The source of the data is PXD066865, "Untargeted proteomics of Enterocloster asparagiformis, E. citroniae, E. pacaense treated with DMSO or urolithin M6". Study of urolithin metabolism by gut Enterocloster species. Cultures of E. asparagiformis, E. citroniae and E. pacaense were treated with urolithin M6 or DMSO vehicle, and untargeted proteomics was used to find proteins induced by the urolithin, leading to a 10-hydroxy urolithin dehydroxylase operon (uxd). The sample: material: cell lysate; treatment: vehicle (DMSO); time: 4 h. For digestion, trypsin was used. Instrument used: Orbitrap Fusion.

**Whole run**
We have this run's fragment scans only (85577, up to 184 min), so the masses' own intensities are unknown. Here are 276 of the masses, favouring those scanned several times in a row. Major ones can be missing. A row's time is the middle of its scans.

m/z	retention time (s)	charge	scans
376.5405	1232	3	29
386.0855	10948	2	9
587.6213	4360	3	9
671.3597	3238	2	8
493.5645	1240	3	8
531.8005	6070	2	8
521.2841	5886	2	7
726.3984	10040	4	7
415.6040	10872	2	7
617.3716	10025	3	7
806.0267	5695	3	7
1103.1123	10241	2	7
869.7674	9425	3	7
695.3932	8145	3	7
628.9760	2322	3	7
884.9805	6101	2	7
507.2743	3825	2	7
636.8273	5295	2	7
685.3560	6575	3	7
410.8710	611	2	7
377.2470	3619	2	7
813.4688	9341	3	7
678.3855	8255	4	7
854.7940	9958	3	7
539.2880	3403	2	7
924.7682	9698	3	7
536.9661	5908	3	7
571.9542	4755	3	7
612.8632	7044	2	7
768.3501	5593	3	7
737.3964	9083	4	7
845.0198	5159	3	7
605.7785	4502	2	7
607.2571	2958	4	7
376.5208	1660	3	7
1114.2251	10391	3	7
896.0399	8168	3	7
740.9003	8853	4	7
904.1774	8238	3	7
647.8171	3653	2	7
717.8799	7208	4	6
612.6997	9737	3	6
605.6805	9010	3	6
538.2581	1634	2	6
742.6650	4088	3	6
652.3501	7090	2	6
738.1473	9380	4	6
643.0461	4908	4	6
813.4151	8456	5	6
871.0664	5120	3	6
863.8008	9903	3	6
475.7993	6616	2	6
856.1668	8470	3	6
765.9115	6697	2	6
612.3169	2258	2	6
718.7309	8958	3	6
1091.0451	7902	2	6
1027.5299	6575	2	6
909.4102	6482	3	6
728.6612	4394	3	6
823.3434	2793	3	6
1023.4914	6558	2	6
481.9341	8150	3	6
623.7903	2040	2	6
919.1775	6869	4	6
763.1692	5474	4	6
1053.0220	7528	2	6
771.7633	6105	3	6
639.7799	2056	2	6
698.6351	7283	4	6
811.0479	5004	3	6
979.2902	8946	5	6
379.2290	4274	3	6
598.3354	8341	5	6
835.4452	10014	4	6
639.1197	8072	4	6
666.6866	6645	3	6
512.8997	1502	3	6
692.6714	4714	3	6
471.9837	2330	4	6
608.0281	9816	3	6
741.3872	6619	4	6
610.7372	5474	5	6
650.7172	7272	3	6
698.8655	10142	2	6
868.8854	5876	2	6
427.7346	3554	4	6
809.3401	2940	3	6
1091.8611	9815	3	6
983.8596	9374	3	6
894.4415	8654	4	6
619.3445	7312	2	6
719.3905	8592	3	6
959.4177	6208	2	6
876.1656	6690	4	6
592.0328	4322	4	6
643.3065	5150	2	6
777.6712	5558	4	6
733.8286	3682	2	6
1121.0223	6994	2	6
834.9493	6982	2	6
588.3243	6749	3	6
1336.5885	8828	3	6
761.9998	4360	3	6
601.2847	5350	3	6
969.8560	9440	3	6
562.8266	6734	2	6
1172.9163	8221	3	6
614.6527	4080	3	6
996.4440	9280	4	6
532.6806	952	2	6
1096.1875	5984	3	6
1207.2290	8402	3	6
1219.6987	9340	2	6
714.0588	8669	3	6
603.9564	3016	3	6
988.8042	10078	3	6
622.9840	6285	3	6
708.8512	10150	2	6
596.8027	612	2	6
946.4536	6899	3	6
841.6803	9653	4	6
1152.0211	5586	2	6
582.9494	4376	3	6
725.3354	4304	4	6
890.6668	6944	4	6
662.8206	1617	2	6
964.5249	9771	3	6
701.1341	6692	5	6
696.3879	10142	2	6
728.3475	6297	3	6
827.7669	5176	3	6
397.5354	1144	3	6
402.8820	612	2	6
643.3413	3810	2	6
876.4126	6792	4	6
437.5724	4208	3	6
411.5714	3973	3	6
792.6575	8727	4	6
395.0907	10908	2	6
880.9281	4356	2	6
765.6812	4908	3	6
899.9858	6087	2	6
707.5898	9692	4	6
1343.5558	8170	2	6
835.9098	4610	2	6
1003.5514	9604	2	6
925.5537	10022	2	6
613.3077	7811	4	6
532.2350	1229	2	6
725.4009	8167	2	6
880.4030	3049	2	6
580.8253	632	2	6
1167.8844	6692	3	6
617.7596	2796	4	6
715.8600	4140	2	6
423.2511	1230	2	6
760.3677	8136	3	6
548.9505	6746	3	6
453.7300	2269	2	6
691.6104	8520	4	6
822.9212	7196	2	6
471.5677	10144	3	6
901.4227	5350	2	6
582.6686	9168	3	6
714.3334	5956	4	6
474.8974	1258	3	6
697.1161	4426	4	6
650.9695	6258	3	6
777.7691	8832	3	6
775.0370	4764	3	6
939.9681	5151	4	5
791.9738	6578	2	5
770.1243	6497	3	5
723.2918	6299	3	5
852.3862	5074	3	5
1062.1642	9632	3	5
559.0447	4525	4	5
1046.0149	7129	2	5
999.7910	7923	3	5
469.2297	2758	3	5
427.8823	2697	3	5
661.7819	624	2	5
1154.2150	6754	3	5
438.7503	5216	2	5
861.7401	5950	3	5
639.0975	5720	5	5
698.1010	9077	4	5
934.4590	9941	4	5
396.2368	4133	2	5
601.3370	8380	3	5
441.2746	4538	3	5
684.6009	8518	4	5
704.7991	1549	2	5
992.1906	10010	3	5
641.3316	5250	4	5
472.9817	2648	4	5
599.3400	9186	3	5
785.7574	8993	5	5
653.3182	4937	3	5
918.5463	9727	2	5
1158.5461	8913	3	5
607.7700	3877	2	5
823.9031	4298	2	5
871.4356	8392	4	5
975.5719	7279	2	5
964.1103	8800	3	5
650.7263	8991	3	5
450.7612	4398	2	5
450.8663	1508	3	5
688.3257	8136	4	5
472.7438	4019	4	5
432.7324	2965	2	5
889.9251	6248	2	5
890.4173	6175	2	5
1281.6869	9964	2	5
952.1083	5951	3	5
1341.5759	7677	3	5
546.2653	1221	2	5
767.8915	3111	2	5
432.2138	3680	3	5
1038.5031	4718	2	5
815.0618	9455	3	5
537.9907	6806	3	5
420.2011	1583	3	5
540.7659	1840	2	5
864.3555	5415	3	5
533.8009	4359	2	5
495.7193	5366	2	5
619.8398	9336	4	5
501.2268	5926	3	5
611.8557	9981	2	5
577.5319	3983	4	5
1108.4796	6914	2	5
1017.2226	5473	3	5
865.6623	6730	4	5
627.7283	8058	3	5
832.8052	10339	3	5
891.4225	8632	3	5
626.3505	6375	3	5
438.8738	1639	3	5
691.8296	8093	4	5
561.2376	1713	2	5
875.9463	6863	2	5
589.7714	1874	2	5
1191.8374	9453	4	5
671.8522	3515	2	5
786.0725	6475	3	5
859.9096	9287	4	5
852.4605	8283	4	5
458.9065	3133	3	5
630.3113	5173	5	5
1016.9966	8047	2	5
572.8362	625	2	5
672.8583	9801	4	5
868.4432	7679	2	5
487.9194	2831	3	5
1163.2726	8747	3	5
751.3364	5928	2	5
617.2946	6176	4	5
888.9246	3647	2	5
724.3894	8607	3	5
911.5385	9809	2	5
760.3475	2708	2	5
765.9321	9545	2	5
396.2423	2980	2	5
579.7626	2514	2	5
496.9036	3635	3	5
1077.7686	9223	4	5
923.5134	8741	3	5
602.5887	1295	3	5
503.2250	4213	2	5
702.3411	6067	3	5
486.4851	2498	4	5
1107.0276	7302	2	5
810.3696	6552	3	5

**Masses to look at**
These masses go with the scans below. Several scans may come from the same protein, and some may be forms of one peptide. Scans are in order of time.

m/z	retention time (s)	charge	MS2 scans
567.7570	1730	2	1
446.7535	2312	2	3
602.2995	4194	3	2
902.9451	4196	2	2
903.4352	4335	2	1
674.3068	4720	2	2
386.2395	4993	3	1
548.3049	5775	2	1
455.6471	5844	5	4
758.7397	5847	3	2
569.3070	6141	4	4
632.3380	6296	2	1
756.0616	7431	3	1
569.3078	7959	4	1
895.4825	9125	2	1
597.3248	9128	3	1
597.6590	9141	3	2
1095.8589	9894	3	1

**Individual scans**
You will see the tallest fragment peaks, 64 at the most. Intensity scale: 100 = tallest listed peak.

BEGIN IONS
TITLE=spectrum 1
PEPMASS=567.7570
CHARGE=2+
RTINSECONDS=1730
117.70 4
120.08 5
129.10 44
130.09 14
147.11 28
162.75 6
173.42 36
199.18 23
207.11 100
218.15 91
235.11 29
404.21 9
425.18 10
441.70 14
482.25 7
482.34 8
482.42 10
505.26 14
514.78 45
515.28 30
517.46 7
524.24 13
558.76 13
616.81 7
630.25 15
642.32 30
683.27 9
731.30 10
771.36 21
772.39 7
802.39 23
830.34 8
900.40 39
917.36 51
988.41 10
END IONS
Proposed sequence: SFEEHTADAK - near certain, 99%
From: ATP synthase, subunit E (CLOSTASPAR_06654, C0DBJ9, [Clostridium] asparagiforme)
Ion assignments:
120.08	immonium F
129.10	y1-H2O
130.09	y1-NH3
147.11	y1
207.11	a2
218.15	y2
235.11	b2
404.21	y4
425.18	internal HTAD
441.70	y8-H2O²⁺
505.26	y5
524.24	y9²⁺
558.76	parent-H2O²⁺
630.25	b5
642.32	y6
731.30	b6
771.36	y7
900.40	y8
917.36	b8

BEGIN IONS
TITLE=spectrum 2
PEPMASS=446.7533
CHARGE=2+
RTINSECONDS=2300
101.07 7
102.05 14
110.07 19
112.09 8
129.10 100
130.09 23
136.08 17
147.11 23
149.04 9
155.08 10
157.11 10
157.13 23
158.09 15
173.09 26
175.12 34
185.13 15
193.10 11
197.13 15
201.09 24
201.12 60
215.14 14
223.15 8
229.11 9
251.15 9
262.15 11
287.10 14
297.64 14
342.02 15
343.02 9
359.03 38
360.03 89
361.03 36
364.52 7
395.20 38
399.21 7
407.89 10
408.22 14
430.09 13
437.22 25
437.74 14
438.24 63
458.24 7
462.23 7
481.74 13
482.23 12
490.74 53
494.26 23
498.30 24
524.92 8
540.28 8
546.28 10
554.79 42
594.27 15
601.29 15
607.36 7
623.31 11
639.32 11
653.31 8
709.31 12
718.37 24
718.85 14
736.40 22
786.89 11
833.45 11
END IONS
Proposed sequence: RLVEYGR - very likely, 90%
From: Six-Cys-in-45 modification radical SAM protein (CLOSTASPAR_01006, C0CVK3, [Clostridium] asparagiforme)
Ion assignments:
102.05	immonium E
112.09	immonium R-NH3
136.08	immonium Y
157.11	y1-H2O
158.09	y1-NH3
175.12	y1
395.20	y3
438.24	parent-NH3²⁺
498.30	b4
623.31	y5
736.40	y6

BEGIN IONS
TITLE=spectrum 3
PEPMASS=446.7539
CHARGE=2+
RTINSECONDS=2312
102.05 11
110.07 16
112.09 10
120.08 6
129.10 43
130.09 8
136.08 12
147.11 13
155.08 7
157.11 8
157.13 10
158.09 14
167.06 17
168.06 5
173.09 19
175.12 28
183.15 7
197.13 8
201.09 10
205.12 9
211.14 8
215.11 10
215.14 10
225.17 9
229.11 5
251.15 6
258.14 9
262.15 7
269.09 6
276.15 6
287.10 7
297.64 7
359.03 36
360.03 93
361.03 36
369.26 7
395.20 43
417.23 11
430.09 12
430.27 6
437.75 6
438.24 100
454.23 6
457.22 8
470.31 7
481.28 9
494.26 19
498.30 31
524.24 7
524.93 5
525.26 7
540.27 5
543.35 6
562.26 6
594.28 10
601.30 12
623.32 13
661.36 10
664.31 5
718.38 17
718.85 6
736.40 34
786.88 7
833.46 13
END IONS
Same precursor as scan 2 and at about the same time. The peaks in common include scan 2's b4, y1, y3, y5 and y6.
Proposed sequence: RLVEYGR - near certain, 99%
From: Six-Cys-in-45 modification radical SAM protein (CLOSTASPAR_01006, C0CVK3, [Clostridium] asparagiforme)
Ion assignments:
102.05	immonium E
112.09	immonium R-NH3
136.08	immonium Y
157.11	y1-H2O
158.09	y1-NH3
175.12	y1
215.11	y2-NH3
369.26	b3
395.20	y3
437.75	parent-H2O²⁺
438.24	parent-NH3²⁺
470.31	a4
481.28	b4-NH3
498.30	b4
524.24	y4
623.32	y5
661.36	b5
718.38	b6
736.40	y6

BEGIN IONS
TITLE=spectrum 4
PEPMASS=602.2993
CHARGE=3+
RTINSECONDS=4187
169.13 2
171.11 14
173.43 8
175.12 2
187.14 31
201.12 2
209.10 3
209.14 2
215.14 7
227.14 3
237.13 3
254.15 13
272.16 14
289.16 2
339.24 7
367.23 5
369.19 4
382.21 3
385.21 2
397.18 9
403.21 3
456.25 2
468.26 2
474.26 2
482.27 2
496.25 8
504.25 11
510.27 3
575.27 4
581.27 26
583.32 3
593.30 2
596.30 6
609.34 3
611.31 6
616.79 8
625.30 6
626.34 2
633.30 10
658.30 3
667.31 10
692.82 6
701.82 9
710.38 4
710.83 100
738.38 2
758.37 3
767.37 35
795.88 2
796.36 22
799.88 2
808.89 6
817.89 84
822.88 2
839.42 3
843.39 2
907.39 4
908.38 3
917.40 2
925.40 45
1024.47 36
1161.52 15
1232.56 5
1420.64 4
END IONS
Proposed sequence: GITISTAHVEYETNNR - near certain, 99%
From: a variant or close relative of Elongation factor Tu (tuf, A0A3E2VS70, Enterocloster citroniae)
Ion assignments:
171.11	b2
175.12	y1
187.14	internal IT-CO
201.12	internal IS
209.10	internal AH
209.14	internal HV-CO
215.14	internal IT
237.13	internal HV
254.15	b3-H2O
272.16	b3
289.16	y2
367.23	b4-H2O
382.21	b8-H2O²⁺
397.18	internal STAH
403.21	y3
504.25	y4
581.27	y9²⁺
596.30	parent-H2O³⁺
616.79	y10²⁺
633.30	y5
658.30	y11-H2O²⁺
667.31	y11²⁺
701.82	y12-H2O²⁺
710.83	y12²⁺
758.37	y13-H2O²⁺
767.37	y13²⁺
796.36	y6
808.89	y14-H2O²⁺
817.89	y14²⁺
907.39	y7-H2O
908.38	y7-NH3
925.40	y7
1024.47	y8
1161.52	y9
1232.56	y10
1420.64	y12

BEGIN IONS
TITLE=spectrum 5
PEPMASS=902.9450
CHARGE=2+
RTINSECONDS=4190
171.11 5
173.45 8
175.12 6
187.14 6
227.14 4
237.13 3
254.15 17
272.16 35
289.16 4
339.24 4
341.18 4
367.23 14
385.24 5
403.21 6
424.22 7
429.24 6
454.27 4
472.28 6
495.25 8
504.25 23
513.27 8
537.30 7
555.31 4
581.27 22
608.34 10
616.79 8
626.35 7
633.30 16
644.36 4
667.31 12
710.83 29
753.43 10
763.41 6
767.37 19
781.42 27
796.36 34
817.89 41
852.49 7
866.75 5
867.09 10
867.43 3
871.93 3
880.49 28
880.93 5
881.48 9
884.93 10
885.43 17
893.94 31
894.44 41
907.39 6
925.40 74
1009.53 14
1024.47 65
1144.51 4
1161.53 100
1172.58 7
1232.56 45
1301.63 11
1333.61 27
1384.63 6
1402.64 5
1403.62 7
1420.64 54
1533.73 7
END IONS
The same neutral mass as scan 4, at another charge and at about the same time. The peaks in common include that scan's y9²⁺, y10, y10²⁺, y11²⁺, y12, y12²⁺, y13²⁺ and y14²⁺.
Proposed sequence: GITISTAHVEYETNNR - near certain, 99%
From: a variant or close relative of Elongation factor Tu (tuf, A0A3E2VS70, Enterocloster citroniae)
Ion assignments:
171.11	b2
175.12	y1
237.13	internal HV
254.15	b3-H2O
272.16	b3
289.16	y2
367.23	b4-H2O
385.24	b4
403.21	y3
454.27	b5-H2O
472.28	b5
504.25	y4
555.31	b6-H2O
581.27	y9²⁺
616.79	y10²⁺
626.35	b7-H2O
633.30	y5
644.36	b7
667.31	y11²⁺
710.83	y12²⁺
753.43	a8
763.41	b8-H2O
767.37	y13²⁺
781.42	b8
796.36	y6
817.89	y14²⁺
852.49	a9
880.49	b9
893.94	parent-H2O²⁺
894.44	parent-NH3²⁺
907.39	y7-H2O
925.40	y7
1009.53	b10
1024.47	y8
1161.53	y9
1172.58	b11
1232.56	y10
1301.63	b12
1333.61	y11
1402.64	y12-H2O
1403.62	y12-NH3
1420.64	y12
1533.73	y13

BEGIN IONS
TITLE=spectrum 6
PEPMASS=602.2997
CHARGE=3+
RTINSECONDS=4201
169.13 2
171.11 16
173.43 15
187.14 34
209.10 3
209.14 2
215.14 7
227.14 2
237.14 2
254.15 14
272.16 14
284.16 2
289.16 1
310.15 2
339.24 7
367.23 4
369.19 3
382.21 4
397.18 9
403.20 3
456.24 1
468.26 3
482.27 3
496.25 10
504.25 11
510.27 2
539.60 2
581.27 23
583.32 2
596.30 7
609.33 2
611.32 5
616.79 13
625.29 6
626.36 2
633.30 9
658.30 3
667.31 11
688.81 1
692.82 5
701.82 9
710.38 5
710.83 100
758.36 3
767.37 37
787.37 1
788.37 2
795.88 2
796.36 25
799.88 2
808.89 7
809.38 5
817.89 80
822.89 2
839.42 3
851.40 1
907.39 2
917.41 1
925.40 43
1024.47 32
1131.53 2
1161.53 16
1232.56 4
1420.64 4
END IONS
The same precursor as scan 4 and at about the same time. Recurring here: scan 4's y9²⁺, y10, y10²⁺, y11²⁺, y12, y12²⁺, y13²⁺ and y14²⁺.
Proposed sequence: GITISTAHVEYETNNR - near certain, 99%
From: a variant or close relative of Elongation factor Tu (tuf, A0A3E2VS70, Enterocloster citroniae)
Ion assignments:
171.11	b2
187.14	internal IT-CO
209.10	internal AH
209.14	internal HV-CO
215.14	internal IT
237.14	internal HV
254.15	b3-H2O
272.16	b3
289.16	y2
310.15	internal TAH
367.23	b4-H2O
382.21	b8-H2O²⁺
397.18	internal STAH
403.20	y3
504.25	y4
581.27	y9²⁺
596.30	parent-H2O³⁺
616.79	y10²⁺
626.36	b7-H2O
633.30	y5
658.30	y11-H2O²⁺
667.31	y11²⁺
701.82	y12-H2O²⁺
710.83	y12²⁺
767.37	y13²⁺
796.36	y6
808.89	y14-H2O²⁺
809.38	y14-NH3²⁺
817.89	y14²⁺
907.39	y7-H2O
925.40	y7
1024.47	y8
1161.53	y9
1232.56	y10
1420.64	y12

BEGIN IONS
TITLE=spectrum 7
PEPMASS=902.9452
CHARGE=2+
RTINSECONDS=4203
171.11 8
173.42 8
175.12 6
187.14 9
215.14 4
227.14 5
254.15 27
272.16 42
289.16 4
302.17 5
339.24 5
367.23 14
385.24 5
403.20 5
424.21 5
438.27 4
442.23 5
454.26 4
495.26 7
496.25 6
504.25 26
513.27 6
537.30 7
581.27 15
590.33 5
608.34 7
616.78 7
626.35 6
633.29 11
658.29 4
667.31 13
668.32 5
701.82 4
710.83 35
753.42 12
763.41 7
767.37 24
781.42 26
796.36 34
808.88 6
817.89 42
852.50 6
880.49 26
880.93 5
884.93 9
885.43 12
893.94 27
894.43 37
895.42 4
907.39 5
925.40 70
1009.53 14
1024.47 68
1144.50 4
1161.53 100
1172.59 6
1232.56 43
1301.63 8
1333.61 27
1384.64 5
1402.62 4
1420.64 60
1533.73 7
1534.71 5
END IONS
Same neutral mass as scan 4, in a different charge state and at about the same time. Shared peaks include scan 4's y9²⁺, y10, y10²⁺, y11²⁺, y12, y12²⁺, y13²⁺ and y14²⁺.
Proposed sequence: GITISTAHVEYETNNR - near certain, 99%
From: a variant or close relative of Elongation factor Tu (tuf, A0A3E2VS70, Enterocloster citroniae)
Ion assignments:
171.11	b2
175.12	y1
187.14	internal IT-CO
215.14	internal IT
254.15	b3-H2O
272.16	b3
289.16	y2
302.17	internal TIS
367.23	b4-H2O
385.24	b4
403.20	y3
454.26	b5-H2O
504.25	y4
581.27	y9²⁺
616.78	y10²⁺
626.35	b7-H2O
633.29	y5
667.31	y11²⁺
701.82	y12-H2O²⁺
710.83	y12²⁺
753.42	a8
763.41	b8-H2O
767.37	y13²⁺
781.42	b8
796.36	y6
808.88	y14-H2O²⁺
817.89	y14²⁺
880.49	b9
893.94	parent-H2O²⁺
894.43	parent-NH3²⁺
907.39	y7-H2O
925.40	y7
1009.53	b10
1024.47	y8
1144.50	y9-NH3
1161.53	y9
1172.59	b11
1232.56	y10
1301.63	b12
1333.61	y11
1402.62	y12-H2O
1420.64	y12
1533.73	y13

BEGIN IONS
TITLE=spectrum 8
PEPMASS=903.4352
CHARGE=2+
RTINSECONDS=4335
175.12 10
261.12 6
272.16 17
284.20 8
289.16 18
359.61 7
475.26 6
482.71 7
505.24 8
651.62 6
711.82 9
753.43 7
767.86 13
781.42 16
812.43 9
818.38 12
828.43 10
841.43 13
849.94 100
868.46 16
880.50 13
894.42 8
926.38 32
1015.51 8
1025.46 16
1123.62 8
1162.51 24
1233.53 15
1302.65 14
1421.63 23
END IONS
Relative to scan 6, this peptide measures about 0.98 Da heavier. The peaks in common include that scan's b3 and y2. Shifted by that mass: scan 6's y4 to 505.24, y7 to 926.38, y8 to 1025.46, y9 to 1162.51, y10 to 1233.53.
Proposed sequence: GITISTAHVEYETN[Deamidated]NR - very likely, 95%
From: a variant or close relative of Elongation factor Tu (tuf, A0A3E2VS70, Enterocloster citroniae)
Ion assignments:
175.12	y1
272.16	b3
289.16	y2
505.24	y4
767.86	y13²⁺
781.42	b8
818.38	y14²⁺
880.50	b9
894.42	parent-H2O²⁺
926.38	y7
1025.46	y8
1162.51	y9
1233.53	y10
1421.63	y12

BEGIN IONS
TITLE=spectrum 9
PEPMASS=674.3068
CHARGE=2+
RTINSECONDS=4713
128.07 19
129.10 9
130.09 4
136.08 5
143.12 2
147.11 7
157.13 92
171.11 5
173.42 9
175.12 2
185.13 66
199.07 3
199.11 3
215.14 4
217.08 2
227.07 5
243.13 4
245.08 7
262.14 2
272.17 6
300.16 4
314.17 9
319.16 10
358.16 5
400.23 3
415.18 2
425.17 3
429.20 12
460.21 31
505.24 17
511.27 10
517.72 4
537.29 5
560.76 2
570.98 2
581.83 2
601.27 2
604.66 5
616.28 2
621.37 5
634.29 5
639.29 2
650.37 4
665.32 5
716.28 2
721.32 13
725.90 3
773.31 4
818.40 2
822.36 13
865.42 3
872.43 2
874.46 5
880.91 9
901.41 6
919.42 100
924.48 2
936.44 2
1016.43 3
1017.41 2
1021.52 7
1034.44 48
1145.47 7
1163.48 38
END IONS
Proposed sequence: ALEDPTSEWGDK - near certain, 99%
From: a variant or close relative of Elongation factor Tu (tuf, A0A3E2VS70, Enterocloster citroniae)
Ion assignments:
129.10	y1-H2O
130.09	y1-NH3
147.11	y1
157.13	a2
171.11	internal PT-CO
185.13	b2
199.07	internal SE-H2O
199.11	internal PT
215.14	internal LE-CO
217.08	internal SE
227.07	internal ED-H2O
243.13	internal LE
245.08	internal ED
262.14	y2
314.17	b3
319.16	y3
358.16	internal LED
415.18	internal PTSE
429.20	b4
460.21	y8²⁺
505.24	y4
517.72	y9²⁺
634.29	y5
721.32	y6
822.36	y7
901.41	y8-H2O
919.42	y8
1016.43	y9-H2O
1017.41	y9-NH3
1034.44	y9
1145.47	y10-H2O
1163.48	y10

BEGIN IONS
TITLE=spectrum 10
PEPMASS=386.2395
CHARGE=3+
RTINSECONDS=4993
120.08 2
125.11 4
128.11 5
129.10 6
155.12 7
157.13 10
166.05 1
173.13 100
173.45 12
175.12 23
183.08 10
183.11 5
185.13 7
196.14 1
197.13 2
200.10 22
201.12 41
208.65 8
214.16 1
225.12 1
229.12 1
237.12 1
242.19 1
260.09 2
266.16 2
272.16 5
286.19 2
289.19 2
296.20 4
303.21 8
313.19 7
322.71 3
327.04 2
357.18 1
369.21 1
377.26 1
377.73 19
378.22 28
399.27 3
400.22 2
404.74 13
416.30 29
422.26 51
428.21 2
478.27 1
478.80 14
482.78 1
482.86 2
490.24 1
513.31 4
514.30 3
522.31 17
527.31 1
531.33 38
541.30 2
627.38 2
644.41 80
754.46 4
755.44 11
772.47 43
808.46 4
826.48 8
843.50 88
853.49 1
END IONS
Proposed sequence: LSIAQLDLKR - near certain, 99%
From: ATP synthase, subunit E (CLOSTASPAR_06654, C0DBJ9, [Clostridium] asparagiforme)
Ion assignments:
157.13	internal IA-CO
173.13	a2
175.12	y1
183.11	b2-H2O
185.13	internal IA
200.10	internal AQ
201.12	b2
208.65	y3²⁺
229.12	internal LD
242.19	internal LK
266.16	y4²⁺
272.16	internal SIA
286.19	y2-NH3
296.20	b3-H2O
303.21	y2
313.19	internal IAQ
322.71	y5²⁺
357.18	internal QLD
377.73	y6-H2O²⁺
378.22	y6-NH3²⁺
399.27	y3-NH3
400.22	internal SIAQ
416.30	y3
422.26	y7²⁺
428.21	internal AQLD
478.80	y8²⁺
513.31	y4-H2O
514.30	y4-NH3
522.31	y9²⁺
531.33	y4
627.38	y5-NH3
644.41	y5
754.46	y6-H2O
755.44	y6-NH3
772.47	y6
826.48	y7-NH3
843.50	y7

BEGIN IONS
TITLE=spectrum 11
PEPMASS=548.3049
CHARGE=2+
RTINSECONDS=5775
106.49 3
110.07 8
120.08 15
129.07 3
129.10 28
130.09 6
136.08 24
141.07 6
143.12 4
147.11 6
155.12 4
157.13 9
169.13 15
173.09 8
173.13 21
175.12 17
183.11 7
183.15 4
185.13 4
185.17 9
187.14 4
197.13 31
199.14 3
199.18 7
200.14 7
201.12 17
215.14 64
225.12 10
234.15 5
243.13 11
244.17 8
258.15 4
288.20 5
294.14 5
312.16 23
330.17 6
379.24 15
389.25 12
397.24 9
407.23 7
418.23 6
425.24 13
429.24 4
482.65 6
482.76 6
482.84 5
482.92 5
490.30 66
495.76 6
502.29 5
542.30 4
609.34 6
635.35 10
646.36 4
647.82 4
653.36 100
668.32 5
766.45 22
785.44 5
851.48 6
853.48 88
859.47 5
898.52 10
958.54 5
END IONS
Proposed sequence: ELSLYTTLR - near certain, 99%
From: Glycerol uptake operon antiterminator (ABID13_002566, A0ABV2FYF6, Enterocloster citroniae)
Ion assignments:
136.08	immonium Y
173.13	internal LS-CO
175.12	y1
183.11	internal LS-H2O
201.12	internal LS
215.14	a2
225.12	b2-H2O
243.13	b2
288.20	y2
312.16	b3-H2O
330.17	b3
389.25	y3
418.23	y7-H2O²⁺
425.24	b4-H2O
490.30	y4
635.35	y5-H2O
653.36	y5
766.45	y6
853.48	y7

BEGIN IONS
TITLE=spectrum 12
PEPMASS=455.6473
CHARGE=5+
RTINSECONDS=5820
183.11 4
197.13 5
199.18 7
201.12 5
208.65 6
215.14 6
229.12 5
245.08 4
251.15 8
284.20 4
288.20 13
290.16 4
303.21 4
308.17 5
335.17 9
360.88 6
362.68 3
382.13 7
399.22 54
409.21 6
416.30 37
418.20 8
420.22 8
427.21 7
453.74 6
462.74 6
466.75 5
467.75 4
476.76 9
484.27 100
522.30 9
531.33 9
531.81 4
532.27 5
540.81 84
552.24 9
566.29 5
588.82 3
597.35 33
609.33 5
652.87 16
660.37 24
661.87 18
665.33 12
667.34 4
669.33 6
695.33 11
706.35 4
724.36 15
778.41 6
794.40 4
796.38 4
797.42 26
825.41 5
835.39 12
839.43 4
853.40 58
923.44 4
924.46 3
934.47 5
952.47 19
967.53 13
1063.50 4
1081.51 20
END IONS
Proposed sequence: GTLHLSDEVEIIGIHEDIRK - near certain, 99%
From: a variant or close relative of Elongation factor Tu (tuf, A0A3E2VS70, Enterocloster citroniae)
Ion assignments:
183.11	internal LS-H2O
197.13	internal TL-H2O
201.12	internal LS
208.65	y3²⁺
215.14	internal TL
229.12	internal EV
245.08	internal DE
251.15	internal LH
284.20	internal IIG
303.21	y2
308.17	internal GIH
360.88	y9³⁺
362.68	b7²⁺
382.13	internal HED
399.22	y6²⁺
409.21	b4
416.30	y3
418.20	b8-H2O²⁺
427.21	b8²⁺
484.27	y8²⁺
522.30	b5
531.33	y4
531.81	y9-H2O²⁺
540.81	y9²⁺
597.35	y10²⁺
609.33	b6
652.87	y11-H2O²⁺
660.37	y5
661.87	y11²⁺
706.35	b7-H2O
724.36	b7
797.42	y6
825.41	a8
835.39	b8-H2O
853.40	b8
934.47	b9-H2O
952.47	b9
967.53	y8
1063.50	b10-H2O
1081.51	b10

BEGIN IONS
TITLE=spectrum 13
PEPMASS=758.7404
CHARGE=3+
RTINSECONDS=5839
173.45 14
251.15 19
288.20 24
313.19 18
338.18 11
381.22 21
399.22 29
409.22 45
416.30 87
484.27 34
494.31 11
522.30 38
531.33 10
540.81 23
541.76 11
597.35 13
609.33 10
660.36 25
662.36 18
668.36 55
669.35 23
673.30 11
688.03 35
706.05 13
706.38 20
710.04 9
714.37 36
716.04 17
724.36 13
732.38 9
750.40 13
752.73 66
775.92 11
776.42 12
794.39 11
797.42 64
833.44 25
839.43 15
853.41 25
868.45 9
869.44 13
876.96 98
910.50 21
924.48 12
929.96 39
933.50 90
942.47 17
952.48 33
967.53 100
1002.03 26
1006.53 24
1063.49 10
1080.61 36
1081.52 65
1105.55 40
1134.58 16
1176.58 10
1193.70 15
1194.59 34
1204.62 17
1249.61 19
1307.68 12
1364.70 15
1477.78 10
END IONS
Same neutral mass as scan 12, in a different charge state and at about the same time. Recurring here: that scan's y4, y5, y6, y6²⁺, y8, y8²⁺, y9²⁺ and y10²⁺.
Proposed sequence: GTLHLSDEVEIIGIHEDIRK - near certain, 99%
From: a variant or close relative of Elongation factor Tu (tuf, A0A3E2VS70, Enterocloster citroniae)
Ion assignments:
251.15	internal LH
338.18	internal HLS
381.22	a4
399.22	y6²⁺
409.22	b4
416.30	y3
484.27	y8²⁺
494.31	a5
522.30	b5
531.33	y4
540.81	y9²⁺
597.35	y10²⁺
609.33	b6
660.36	y5
668.36	y17³⁺
706.05	y18³⁺
724.36	b7
752.73	parent-H2O³⁺
775.92	y13²⁺
776.42	y13²⁺+i
797.42	y6
833.44	y14²⁺
853.41	b8
868.45	y15-NH3²⁺
876.96	y15²⁺
910.50	y7
924.48	y16-H2O²⁺
929.96	b17²⁺
933.50	y16²⁺
952.48	b9
967.53	y8
1002.03	y17²⁺
1063.49	b10-H2O
1080.61	y9
1081.52	b10
1176.58	b11-H2O
1193.70	y10
1194.59	b11
1307.68	b12
1364.70	b13
1477.78	b14

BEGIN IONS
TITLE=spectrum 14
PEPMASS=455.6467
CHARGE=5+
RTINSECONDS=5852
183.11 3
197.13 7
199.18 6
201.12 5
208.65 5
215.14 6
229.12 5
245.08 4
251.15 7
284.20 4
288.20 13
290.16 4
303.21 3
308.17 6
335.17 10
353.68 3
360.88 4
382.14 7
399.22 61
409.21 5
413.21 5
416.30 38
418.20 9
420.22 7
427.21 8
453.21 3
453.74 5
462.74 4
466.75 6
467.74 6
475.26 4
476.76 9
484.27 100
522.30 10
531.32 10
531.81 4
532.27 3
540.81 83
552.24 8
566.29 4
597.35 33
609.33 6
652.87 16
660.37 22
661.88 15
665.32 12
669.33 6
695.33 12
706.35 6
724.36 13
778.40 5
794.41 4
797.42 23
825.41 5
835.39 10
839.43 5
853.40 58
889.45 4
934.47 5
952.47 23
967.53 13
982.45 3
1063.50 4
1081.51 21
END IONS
Same neutral mass as scan 13, at another charge and at about the same time. Shared peaks include scan 13's y4, y5, y6, y6²⁺, y8, y8²⁺, y9²⁺ and y10²⁺.
Proposed sequence: GTLHLSDEVEIIGIHEDIRK - near certain, 99%
From: a variant or close relative of Elongation factor Tu (tuf, A0A3E2VS70, Enterocloster citroniae)
Ion assignments:
183.11	internal LS-H2O
197.13	internal TL-H2O
201.12	internal LS
208.65	y3²⁺
215.14	internal TL
229.12	internal EV
245.08	internal DE
251.15	internal LH
284.20	internal IIG
303.21	y2
308.17	internal GIH
353.68	b7-H2O²⁺
360.88	y9³⁺
382.14	internal HED
399.22	y6²⁺
416.30	y3
418.20	b8-H2O²⁺
427.21	b8²⁺
453.21	internal HLSD
475.26	y8-H2O²⁺
484.27	y8²⁺
522.30	b5
531.32	y4
531.81	y9-H2O²⁺
540.81	y9²⁺
597.35	y10²⁺
609.33	b6
652.87	y11-H2O²⁺
660.37	y5
661.88	y11²⁺
706.35	b7-H2O
724.36	b7
797.42	y6
825.41	a8
835.39	b8-H2O
853.40	b8
934.47	b9-H2O
952.47	b9
967.53	y8
1063.50	b10-H2O
1081.51	b10

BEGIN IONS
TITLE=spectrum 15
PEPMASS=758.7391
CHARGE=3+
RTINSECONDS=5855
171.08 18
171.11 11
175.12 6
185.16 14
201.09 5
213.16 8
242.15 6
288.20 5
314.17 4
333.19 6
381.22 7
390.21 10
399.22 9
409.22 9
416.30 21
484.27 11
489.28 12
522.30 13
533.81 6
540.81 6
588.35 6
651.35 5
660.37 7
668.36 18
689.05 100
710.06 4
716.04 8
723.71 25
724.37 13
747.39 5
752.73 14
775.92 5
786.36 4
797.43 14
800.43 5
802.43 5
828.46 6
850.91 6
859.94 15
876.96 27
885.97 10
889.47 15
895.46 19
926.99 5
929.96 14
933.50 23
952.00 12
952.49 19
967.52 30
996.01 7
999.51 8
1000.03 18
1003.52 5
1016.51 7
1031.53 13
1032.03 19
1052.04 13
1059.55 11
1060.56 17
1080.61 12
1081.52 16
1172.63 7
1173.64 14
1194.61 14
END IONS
Same neutral mass as scan 14, at another charge and at about the same time. The peaks in common include scan 14's b10, y3, y5, y6, y6²⁺, y8, y8²⁺ and y9²⁺.
Proposed sequence: GTLHLSDEVEIIGIHEDIRK - near certain, 99%
From: a variant or close relative of Elongation factor Tu (tuf, A0A3E2VS70, Enterocloster citroniae)
Ion assignments:
381.22	a4
390.21	y6-H2O²⁺
399.22	y6²⁺
409.22	b4
416.30	y3
484.27	y8²⁺
522.30	b5
540.81	y9²⁺
588.35	y10-H2O²⁺
660.37	y5
668.36	y17³⁺
724.37	b7
752.73	parent-H2O³⁺
775.92	y13²⁺
797.43	y6
876.96	y15²⁺
929.96	b17²⁺
933.50	y16²⁺
952.49	b9
967.52	y8
1080.61	y9
1081.52	b10
1194.61	b11

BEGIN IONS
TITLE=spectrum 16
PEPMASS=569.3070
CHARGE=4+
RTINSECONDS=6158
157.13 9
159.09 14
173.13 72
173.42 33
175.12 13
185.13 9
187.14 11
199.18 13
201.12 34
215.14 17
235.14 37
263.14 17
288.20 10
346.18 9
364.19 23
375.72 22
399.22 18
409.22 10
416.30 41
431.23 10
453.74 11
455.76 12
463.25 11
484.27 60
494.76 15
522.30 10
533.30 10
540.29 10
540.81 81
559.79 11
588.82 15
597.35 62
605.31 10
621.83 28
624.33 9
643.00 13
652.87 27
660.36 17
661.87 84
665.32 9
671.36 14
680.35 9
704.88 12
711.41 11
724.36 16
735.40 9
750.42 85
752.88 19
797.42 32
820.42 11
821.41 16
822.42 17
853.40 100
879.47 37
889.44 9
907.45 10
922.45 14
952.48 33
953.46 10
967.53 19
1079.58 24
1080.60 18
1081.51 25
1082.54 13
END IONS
The same neutral mass as scan 13, at another charge, but 5 min later. The peaks in common include that scan's y3, y5, y6, y6²⁺, y8, y8²⁺, y9²⁺ and y10²⁺.
Proposed sequence: GTLHLSDEVEIIGIHEDIRK - near certain, 99%
From: a variant or close relative of Elongation factor Tu (tuf, A0A3E2VS70, Enterocloster citroniae)
Ion assignments:
173.13	internal LS-CO
187.14	internal TL-CO
201.12	internal LS
215.14	internal TL
399.22	y6²⁺
409.22	b4
416.30	y3
455.76	y7²⁺
484.27	y8²⁺
522.30	b5
540.81	y9²⁺
597.35	y10²⁺
652.87	y11-H2O²⁺
660.36	y5
661.87	y11²⁺
711.41	y12²⁺
724.36	b7
797.42	y6
853.40	b8
952.48	b9
967.53	y8
1081.51	b10

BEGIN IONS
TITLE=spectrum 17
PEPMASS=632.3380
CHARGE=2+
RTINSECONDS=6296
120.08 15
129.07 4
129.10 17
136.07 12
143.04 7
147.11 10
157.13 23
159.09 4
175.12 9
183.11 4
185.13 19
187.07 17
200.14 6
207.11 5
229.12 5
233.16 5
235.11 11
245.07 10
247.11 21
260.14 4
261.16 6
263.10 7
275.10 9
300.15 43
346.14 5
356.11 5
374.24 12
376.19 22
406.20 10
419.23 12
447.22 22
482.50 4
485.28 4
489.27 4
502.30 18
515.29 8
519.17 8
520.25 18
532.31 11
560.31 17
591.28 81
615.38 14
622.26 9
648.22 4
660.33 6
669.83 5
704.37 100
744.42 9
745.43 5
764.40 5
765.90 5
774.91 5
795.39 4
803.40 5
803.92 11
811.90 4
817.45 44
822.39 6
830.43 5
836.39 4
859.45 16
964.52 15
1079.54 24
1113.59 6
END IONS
Proposed sequence: ALDFLIANSGSR - near certain, 99%
From: Six-Cys-in-45 modification radical SAM protein (CLOSTASPAR_01006, C0CVK3, [Clostridium] asparagiforme)
Ion assignments:
120.08	immonium F
157.13	a2
175.12	y1
185.13	b2
229.12	internal LD
235.11	internal DF-CO
263.10	internal DF
300.15	b3
374.24	internal FLI
376.19	internal LDF
406.20	y4
419.23	a4
447.22	b4
489.27	internal LDFL
520.25	y5
532.31	a5
560.31	b5
591.28	y6
704.37	y7
817.45	y8
964.52	y9
1079.54	y10

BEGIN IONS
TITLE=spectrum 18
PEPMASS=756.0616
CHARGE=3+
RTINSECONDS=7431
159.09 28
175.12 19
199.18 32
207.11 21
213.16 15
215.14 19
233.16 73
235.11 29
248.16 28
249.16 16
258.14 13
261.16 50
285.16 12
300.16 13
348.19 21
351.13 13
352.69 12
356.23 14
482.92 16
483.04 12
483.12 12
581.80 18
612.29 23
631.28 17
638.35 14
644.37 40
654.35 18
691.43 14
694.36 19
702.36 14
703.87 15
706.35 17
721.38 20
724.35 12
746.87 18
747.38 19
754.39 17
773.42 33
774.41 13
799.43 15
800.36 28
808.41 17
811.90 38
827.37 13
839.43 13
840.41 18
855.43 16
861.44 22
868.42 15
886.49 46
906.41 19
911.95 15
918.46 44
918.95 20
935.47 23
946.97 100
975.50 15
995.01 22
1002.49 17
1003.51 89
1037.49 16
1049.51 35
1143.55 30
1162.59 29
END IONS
Proposed sequence: FLLGNVDTGVVNTEIRDEFK - very likely, 90%
From: Six-Cys-in-45 modification radical SAM protein (CLOSTASPAR_01006, C0CVK3, [Clostridium] asparagiforme)
Ion assignments:
233.16	a2
258.14	internal TGV
261.16	b2
285.16	internal LGN
356.23	b3-H2O
644.37	b6
694.36	y5
703.87	y12²⁺
754.39	y13²⁺
811.90	y14²⁺
861.44	y15²⁺
918.46	y16²⁺
946.97	y17²⁺
995.01	y18-NH3²⁺
1003.51	y18²⁺

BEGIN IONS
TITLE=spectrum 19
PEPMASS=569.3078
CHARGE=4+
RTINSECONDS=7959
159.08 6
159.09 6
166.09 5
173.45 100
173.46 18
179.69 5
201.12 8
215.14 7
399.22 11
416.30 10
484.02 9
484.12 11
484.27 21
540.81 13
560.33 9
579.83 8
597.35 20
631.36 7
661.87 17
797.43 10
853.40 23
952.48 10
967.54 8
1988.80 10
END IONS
Same neutral mass as scan 12, at another charge, but 36 min later. The peaks in common include scan 12's y3, y6, y6²⁺, y8, y8²⁺, y9²⁺, y10²⁺ and y11²⁺.
Proposed sequence: GTLHLSDEVEIIGIHEDIRK - very likely, 90%
From: a variant or close relative of Elongation factor Tu (tuf, A0A3E2VS70, Enterocloster citroniae)
Ion assignments:
159.08	b2
201.12	internal LS
215.14	internal TL
399.22	y6²⁺
416.30	y3
484.27	y8²⁺
540.81	y9²⁺
597.35	y10²⁺
661.87	y11²⁺
797.43	y6
853.40	b8
952.48	b9
967.54	y8

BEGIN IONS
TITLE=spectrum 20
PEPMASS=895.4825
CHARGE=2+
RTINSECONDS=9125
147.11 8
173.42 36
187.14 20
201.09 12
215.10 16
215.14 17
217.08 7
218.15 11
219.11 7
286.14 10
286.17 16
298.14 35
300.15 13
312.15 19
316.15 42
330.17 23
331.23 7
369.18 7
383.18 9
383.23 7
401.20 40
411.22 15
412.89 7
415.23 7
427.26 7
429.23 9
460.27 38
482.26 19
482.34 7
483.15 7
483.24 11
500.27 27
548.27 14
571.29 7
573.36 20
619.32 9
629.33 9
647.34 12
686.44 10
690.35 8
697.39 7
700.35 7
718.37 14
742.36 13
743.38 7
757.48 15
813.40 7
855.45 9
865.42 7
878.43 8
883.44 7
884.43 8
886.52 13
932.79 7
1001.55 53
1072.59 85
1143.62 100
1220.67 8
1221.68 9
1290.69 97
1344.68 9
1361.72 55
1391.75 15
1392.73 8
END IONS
Proposed sequence: VDTLAFAADEALIELAK - near certain, 99%
From: adenosylhomocysteine nucleosidase (mtnN, C0CUP9, [Clostridium] asparagiforme)
Ion assignments:
147.11	y1
187.14	internal TL-CO
201.09	internal EA
215.10	b2
215.14	internal TL
217.08	internal DT
218.15	y2
219.11	internal AF
286.17	internal TLA
298.14	b3-H2O
312.15	internal DTL-H2O
316.15	b3
330.17	internal DTL
331.23	y3
401.20	internal DTLA
411.22	b4-H2O
427.26	internal EALI
429.23	b4
460.27	y4
482.26	b5-H2O
500.27	b5
573.36	y5
629.33	b6-H2O
647.34	b6
686.44	y6
718.37	b7
757.48	y7
886.52	y8
1001.55	y9
1072.59	y10
1143.62	y11
1290.69	y12
1344.68	y13-NH3
1361.72	y13

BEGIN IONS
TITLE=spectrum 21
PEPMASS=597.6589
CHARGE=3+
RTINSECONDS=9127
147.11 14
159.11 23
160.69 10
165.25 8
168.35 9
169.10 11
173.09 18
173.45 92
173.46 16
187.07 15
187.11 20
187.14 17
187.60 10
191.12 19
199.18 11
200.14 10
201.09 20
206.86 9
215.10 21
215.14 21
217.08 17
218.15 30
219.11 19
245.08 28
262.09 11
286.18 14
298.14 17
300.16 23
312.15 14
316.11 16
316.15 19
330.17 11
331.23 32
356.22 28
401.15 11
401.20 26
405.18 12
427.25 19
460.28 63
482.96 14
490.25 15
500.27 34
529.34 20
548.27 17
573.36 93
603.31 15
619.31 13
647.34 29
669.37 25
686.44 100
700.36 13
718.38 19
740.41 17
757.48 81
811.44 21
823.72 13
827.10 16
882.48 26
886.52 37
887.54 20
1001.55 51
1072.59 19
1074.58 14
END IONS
Proposed sequence: VDTLAFAADEALIELAK isolated at M+1 - near certain, 99%
From: adenosylhomocysteine nucleosidase (mtnN, C0CUP9, [Clostridium] asparagiforme)
Ion assignments:
147.11	y1
173.09	internal EA-CO
187.07	internal AD
187.11	a2
187.14	internal TL-CO
191.12	internal AF-CO
200.14	y2-H2O
201.09	internal EA
215.10	b2
215.14	internal TL
217.08	internal DT
218.15	y2
219.11	internal AF
245.08	internal DE
286.18	internal TLA
298.14	b3-H2O
312.15	internal DTL-H2O
316.11	internal ADE
316.15	b3
330.17	internal DTL
331.23	y3
356.22	internal LIE
401.20	internal DTLA
405.18	internal FAAD
427.25	internal EALI
460.28	y4
500.27	b5
573.36	y5
647.34	b6
686.44	y6
700.36	b7-H2O
718.38	b7
757.48	y7
886.52	y8
1001.55	y9
1072.59	y10

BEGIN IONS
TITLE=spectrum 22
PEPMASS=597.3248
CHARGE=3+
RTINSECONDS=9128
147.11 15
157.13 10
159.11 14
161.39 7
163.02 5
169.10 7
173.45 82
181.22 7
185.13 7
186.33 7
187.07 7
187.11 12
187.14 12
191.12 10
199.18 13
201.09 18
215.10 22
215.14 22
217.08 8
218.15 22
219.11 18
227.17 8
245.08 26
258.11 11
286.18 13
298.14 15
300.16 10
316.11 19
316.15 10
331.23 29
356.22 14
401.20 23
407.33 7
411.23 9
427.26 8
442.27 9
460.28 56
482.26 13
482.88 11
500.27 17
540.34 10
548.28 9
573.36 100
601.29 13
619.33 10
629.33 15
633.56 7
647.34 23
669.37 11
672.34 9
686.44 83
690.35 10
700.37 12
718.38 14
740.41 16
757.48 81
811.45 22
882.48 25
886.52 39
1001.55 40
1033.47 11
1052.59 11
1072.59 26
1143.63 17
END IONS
Same neutral mass as scan 20, at another charge and at about the same time. Recurring here: scan 20's y4, y5, y6, y7, y8, y9, y10 and y11.
Proposed sequence: VDTLAFAADEALIELAK - near certain, 99%
From: adenosylhomocysteine nucleosidase (mtnN, C0CUP9, [Clostridium] asparagiforme)
Ion assignments:
147.11	y1
157.13	internal LA-CO
185.13	internal LA
187.07	internal AD
187.11	a2
187.14	internal TL-CO
191.12	internal AF-CO
199.18	internal LI-CO
201.09	internal EA
215.10	b2
215.14	internal TL
217.08	internal DT
218.15	y2
219.11	internal AF
227.17	internal LI
245.08	internal DE
258.11	internal AAD
286.18	internal TLA
298.14	b3-H2O
316.11	internal ADE
316.15	b3
331.23	y3
356.22	internal LIE
401.20	internal DTLA
427.26	internal EALI
442.27	y4-H2O
460.28	y4
482.26	b5-H2O
500.27	b5
573.36	y5
629.33	b6-H2O
647.34	b6
686.44	y6
700.37	b7-H2O
718.38	b7
757.48	y7
886.52	y8
1001.55	y9
1033.47	b10
1072.59	y10
1143.63	y11

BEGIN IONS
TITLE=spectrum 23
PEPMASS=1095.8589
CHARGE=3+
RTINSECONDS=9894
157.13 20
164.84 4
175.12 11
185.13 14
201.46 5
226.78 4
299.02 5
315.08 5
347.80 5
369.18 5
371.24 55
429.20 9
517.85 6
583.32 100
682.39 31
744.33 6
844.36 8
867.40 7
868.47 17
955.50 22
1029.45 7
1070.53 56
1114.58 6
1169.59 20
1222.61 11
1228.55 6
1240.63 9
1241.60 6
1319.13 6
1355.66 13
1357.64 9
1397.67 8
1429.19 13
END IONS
Relative to scan 9, the neutral mass is about 1937.96 Da heavier. The peaks in common include that scan's b2 and b4. Shifted by that mass, divided by the ion's charge: scan 9's y8²⁺ to 1429.19 (y25²⁺ here).
Proposed sequence: ALEDPTSEWGDKVLELM[Oxidation]DAVDSWVPDPVR - very likely, 90%
From: a variant or close relative of Elongation factor Tu (tuf, A0A3E2VS70, Enterocloster citroniae)
Ion assignments:
157.13	a2
175.12	y1
185.13	b2
371.24	y3
429.20	b4
583.32	y5
682.39	y6
868.47	y7
955.50	y8
1029.45	b9
1070.53	y9
1169.59	y10
1222.61	y11-H2O
1240.63	y11
1355.66	y12
1429.19	y25²⁺

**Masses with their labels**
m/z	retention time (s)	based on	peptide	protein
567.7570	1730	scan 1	SFEEHTADAK	ATP synthase, subunit E (C0DBJ9)
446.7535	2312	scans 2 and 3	RLVEYGR	Six-Cys-in-45 modification radical SAM protein (C0CVK3)
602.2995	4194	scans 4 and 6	GITISTAHVEYETNNR	a variant or close relative of tuf
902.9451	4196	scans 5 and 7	GITISTAHVEYETNNR	a variant or close relative of tuf
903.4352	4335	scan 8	GITISTAHVEYETN[Deamidated]NR	a variant or close relative of tuf
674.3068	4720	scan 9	ALEDPTSEWGDK	a variant or close relative of tuf
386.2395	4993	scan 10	LSIAQLDLKR	ATP synthase, subunit E (C0DBJ9)
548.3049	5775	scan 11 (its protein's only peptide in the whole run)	ELSLYTTLR	Glycerol uptake operon antiterminator (A0ABV2FYF6) (rests on one peptide)
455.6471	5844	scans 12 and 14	GTLHLSDEVEIIGIHEDIRK	a variant or close relative of tuf
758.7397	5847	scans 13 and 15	GTLHLSDEVEIIGIHEDIRK	a variant or close relative of tuf
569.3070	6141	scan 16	GTLHLSDEVEIIGIHEDIRK	a variant or close relative of tuf
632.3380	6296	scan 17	ALDFLIANSGSR	Six-Cys-in-45 modification radical SAM protein (C0CVK3)
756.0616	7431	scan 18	FLLGNVDTGVVNTEIRDEFK	Six-Cys-in-45 modification radical SAM protein (C0CVK3)
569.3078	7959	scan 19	GTLHLSDEVEIIGIHEDIRK	a variant or close relative of tuf
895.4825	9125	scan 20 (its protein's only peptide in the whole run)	VDTLAFAADEALIELAK	mtnN (rests on one peptide)
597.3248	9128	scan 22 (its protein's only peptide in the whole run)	VDTLAFAADEALIELAK	mtnN (rests on one peptide)
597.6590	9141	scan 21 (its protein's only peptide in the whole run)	VDTLAFAADEALIELAK isolated at M+1	mtnN (rests on one peptide)
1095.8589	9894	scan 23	ALEDPTSEWGDKVLELM[Oxidation]DAVDSWVPDPVR	a variant or close relative of tuf

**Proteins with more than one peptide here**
- Scans 1 and 10: 2 peptides of ATP synthase, subunit E (CLOSTASPAR_06654, C0DBJ9, [Clostridium] asparagiforme). These scans cover residues 39-48 and 70-79 of its 196 residues.
- Scans 2, 3, 17 and 18: 3 peptides of Six-Cys-in-45 modification radical SAM protein (CLOSTASPAR_01006, C0CVK3, [Clostridium] asparagiforme). These scans cover residues 145-156, 177-183 and 383-402 of its 466 residues.
- Scans 4, 5, 6, 7, 8, 9, 12, 13, 14, 15, 16, 19 and 23: 4 peptides of Elongation factor Tu (tuf, A0A3E2VS70, Enterocloster citroniae) or of its close relatives.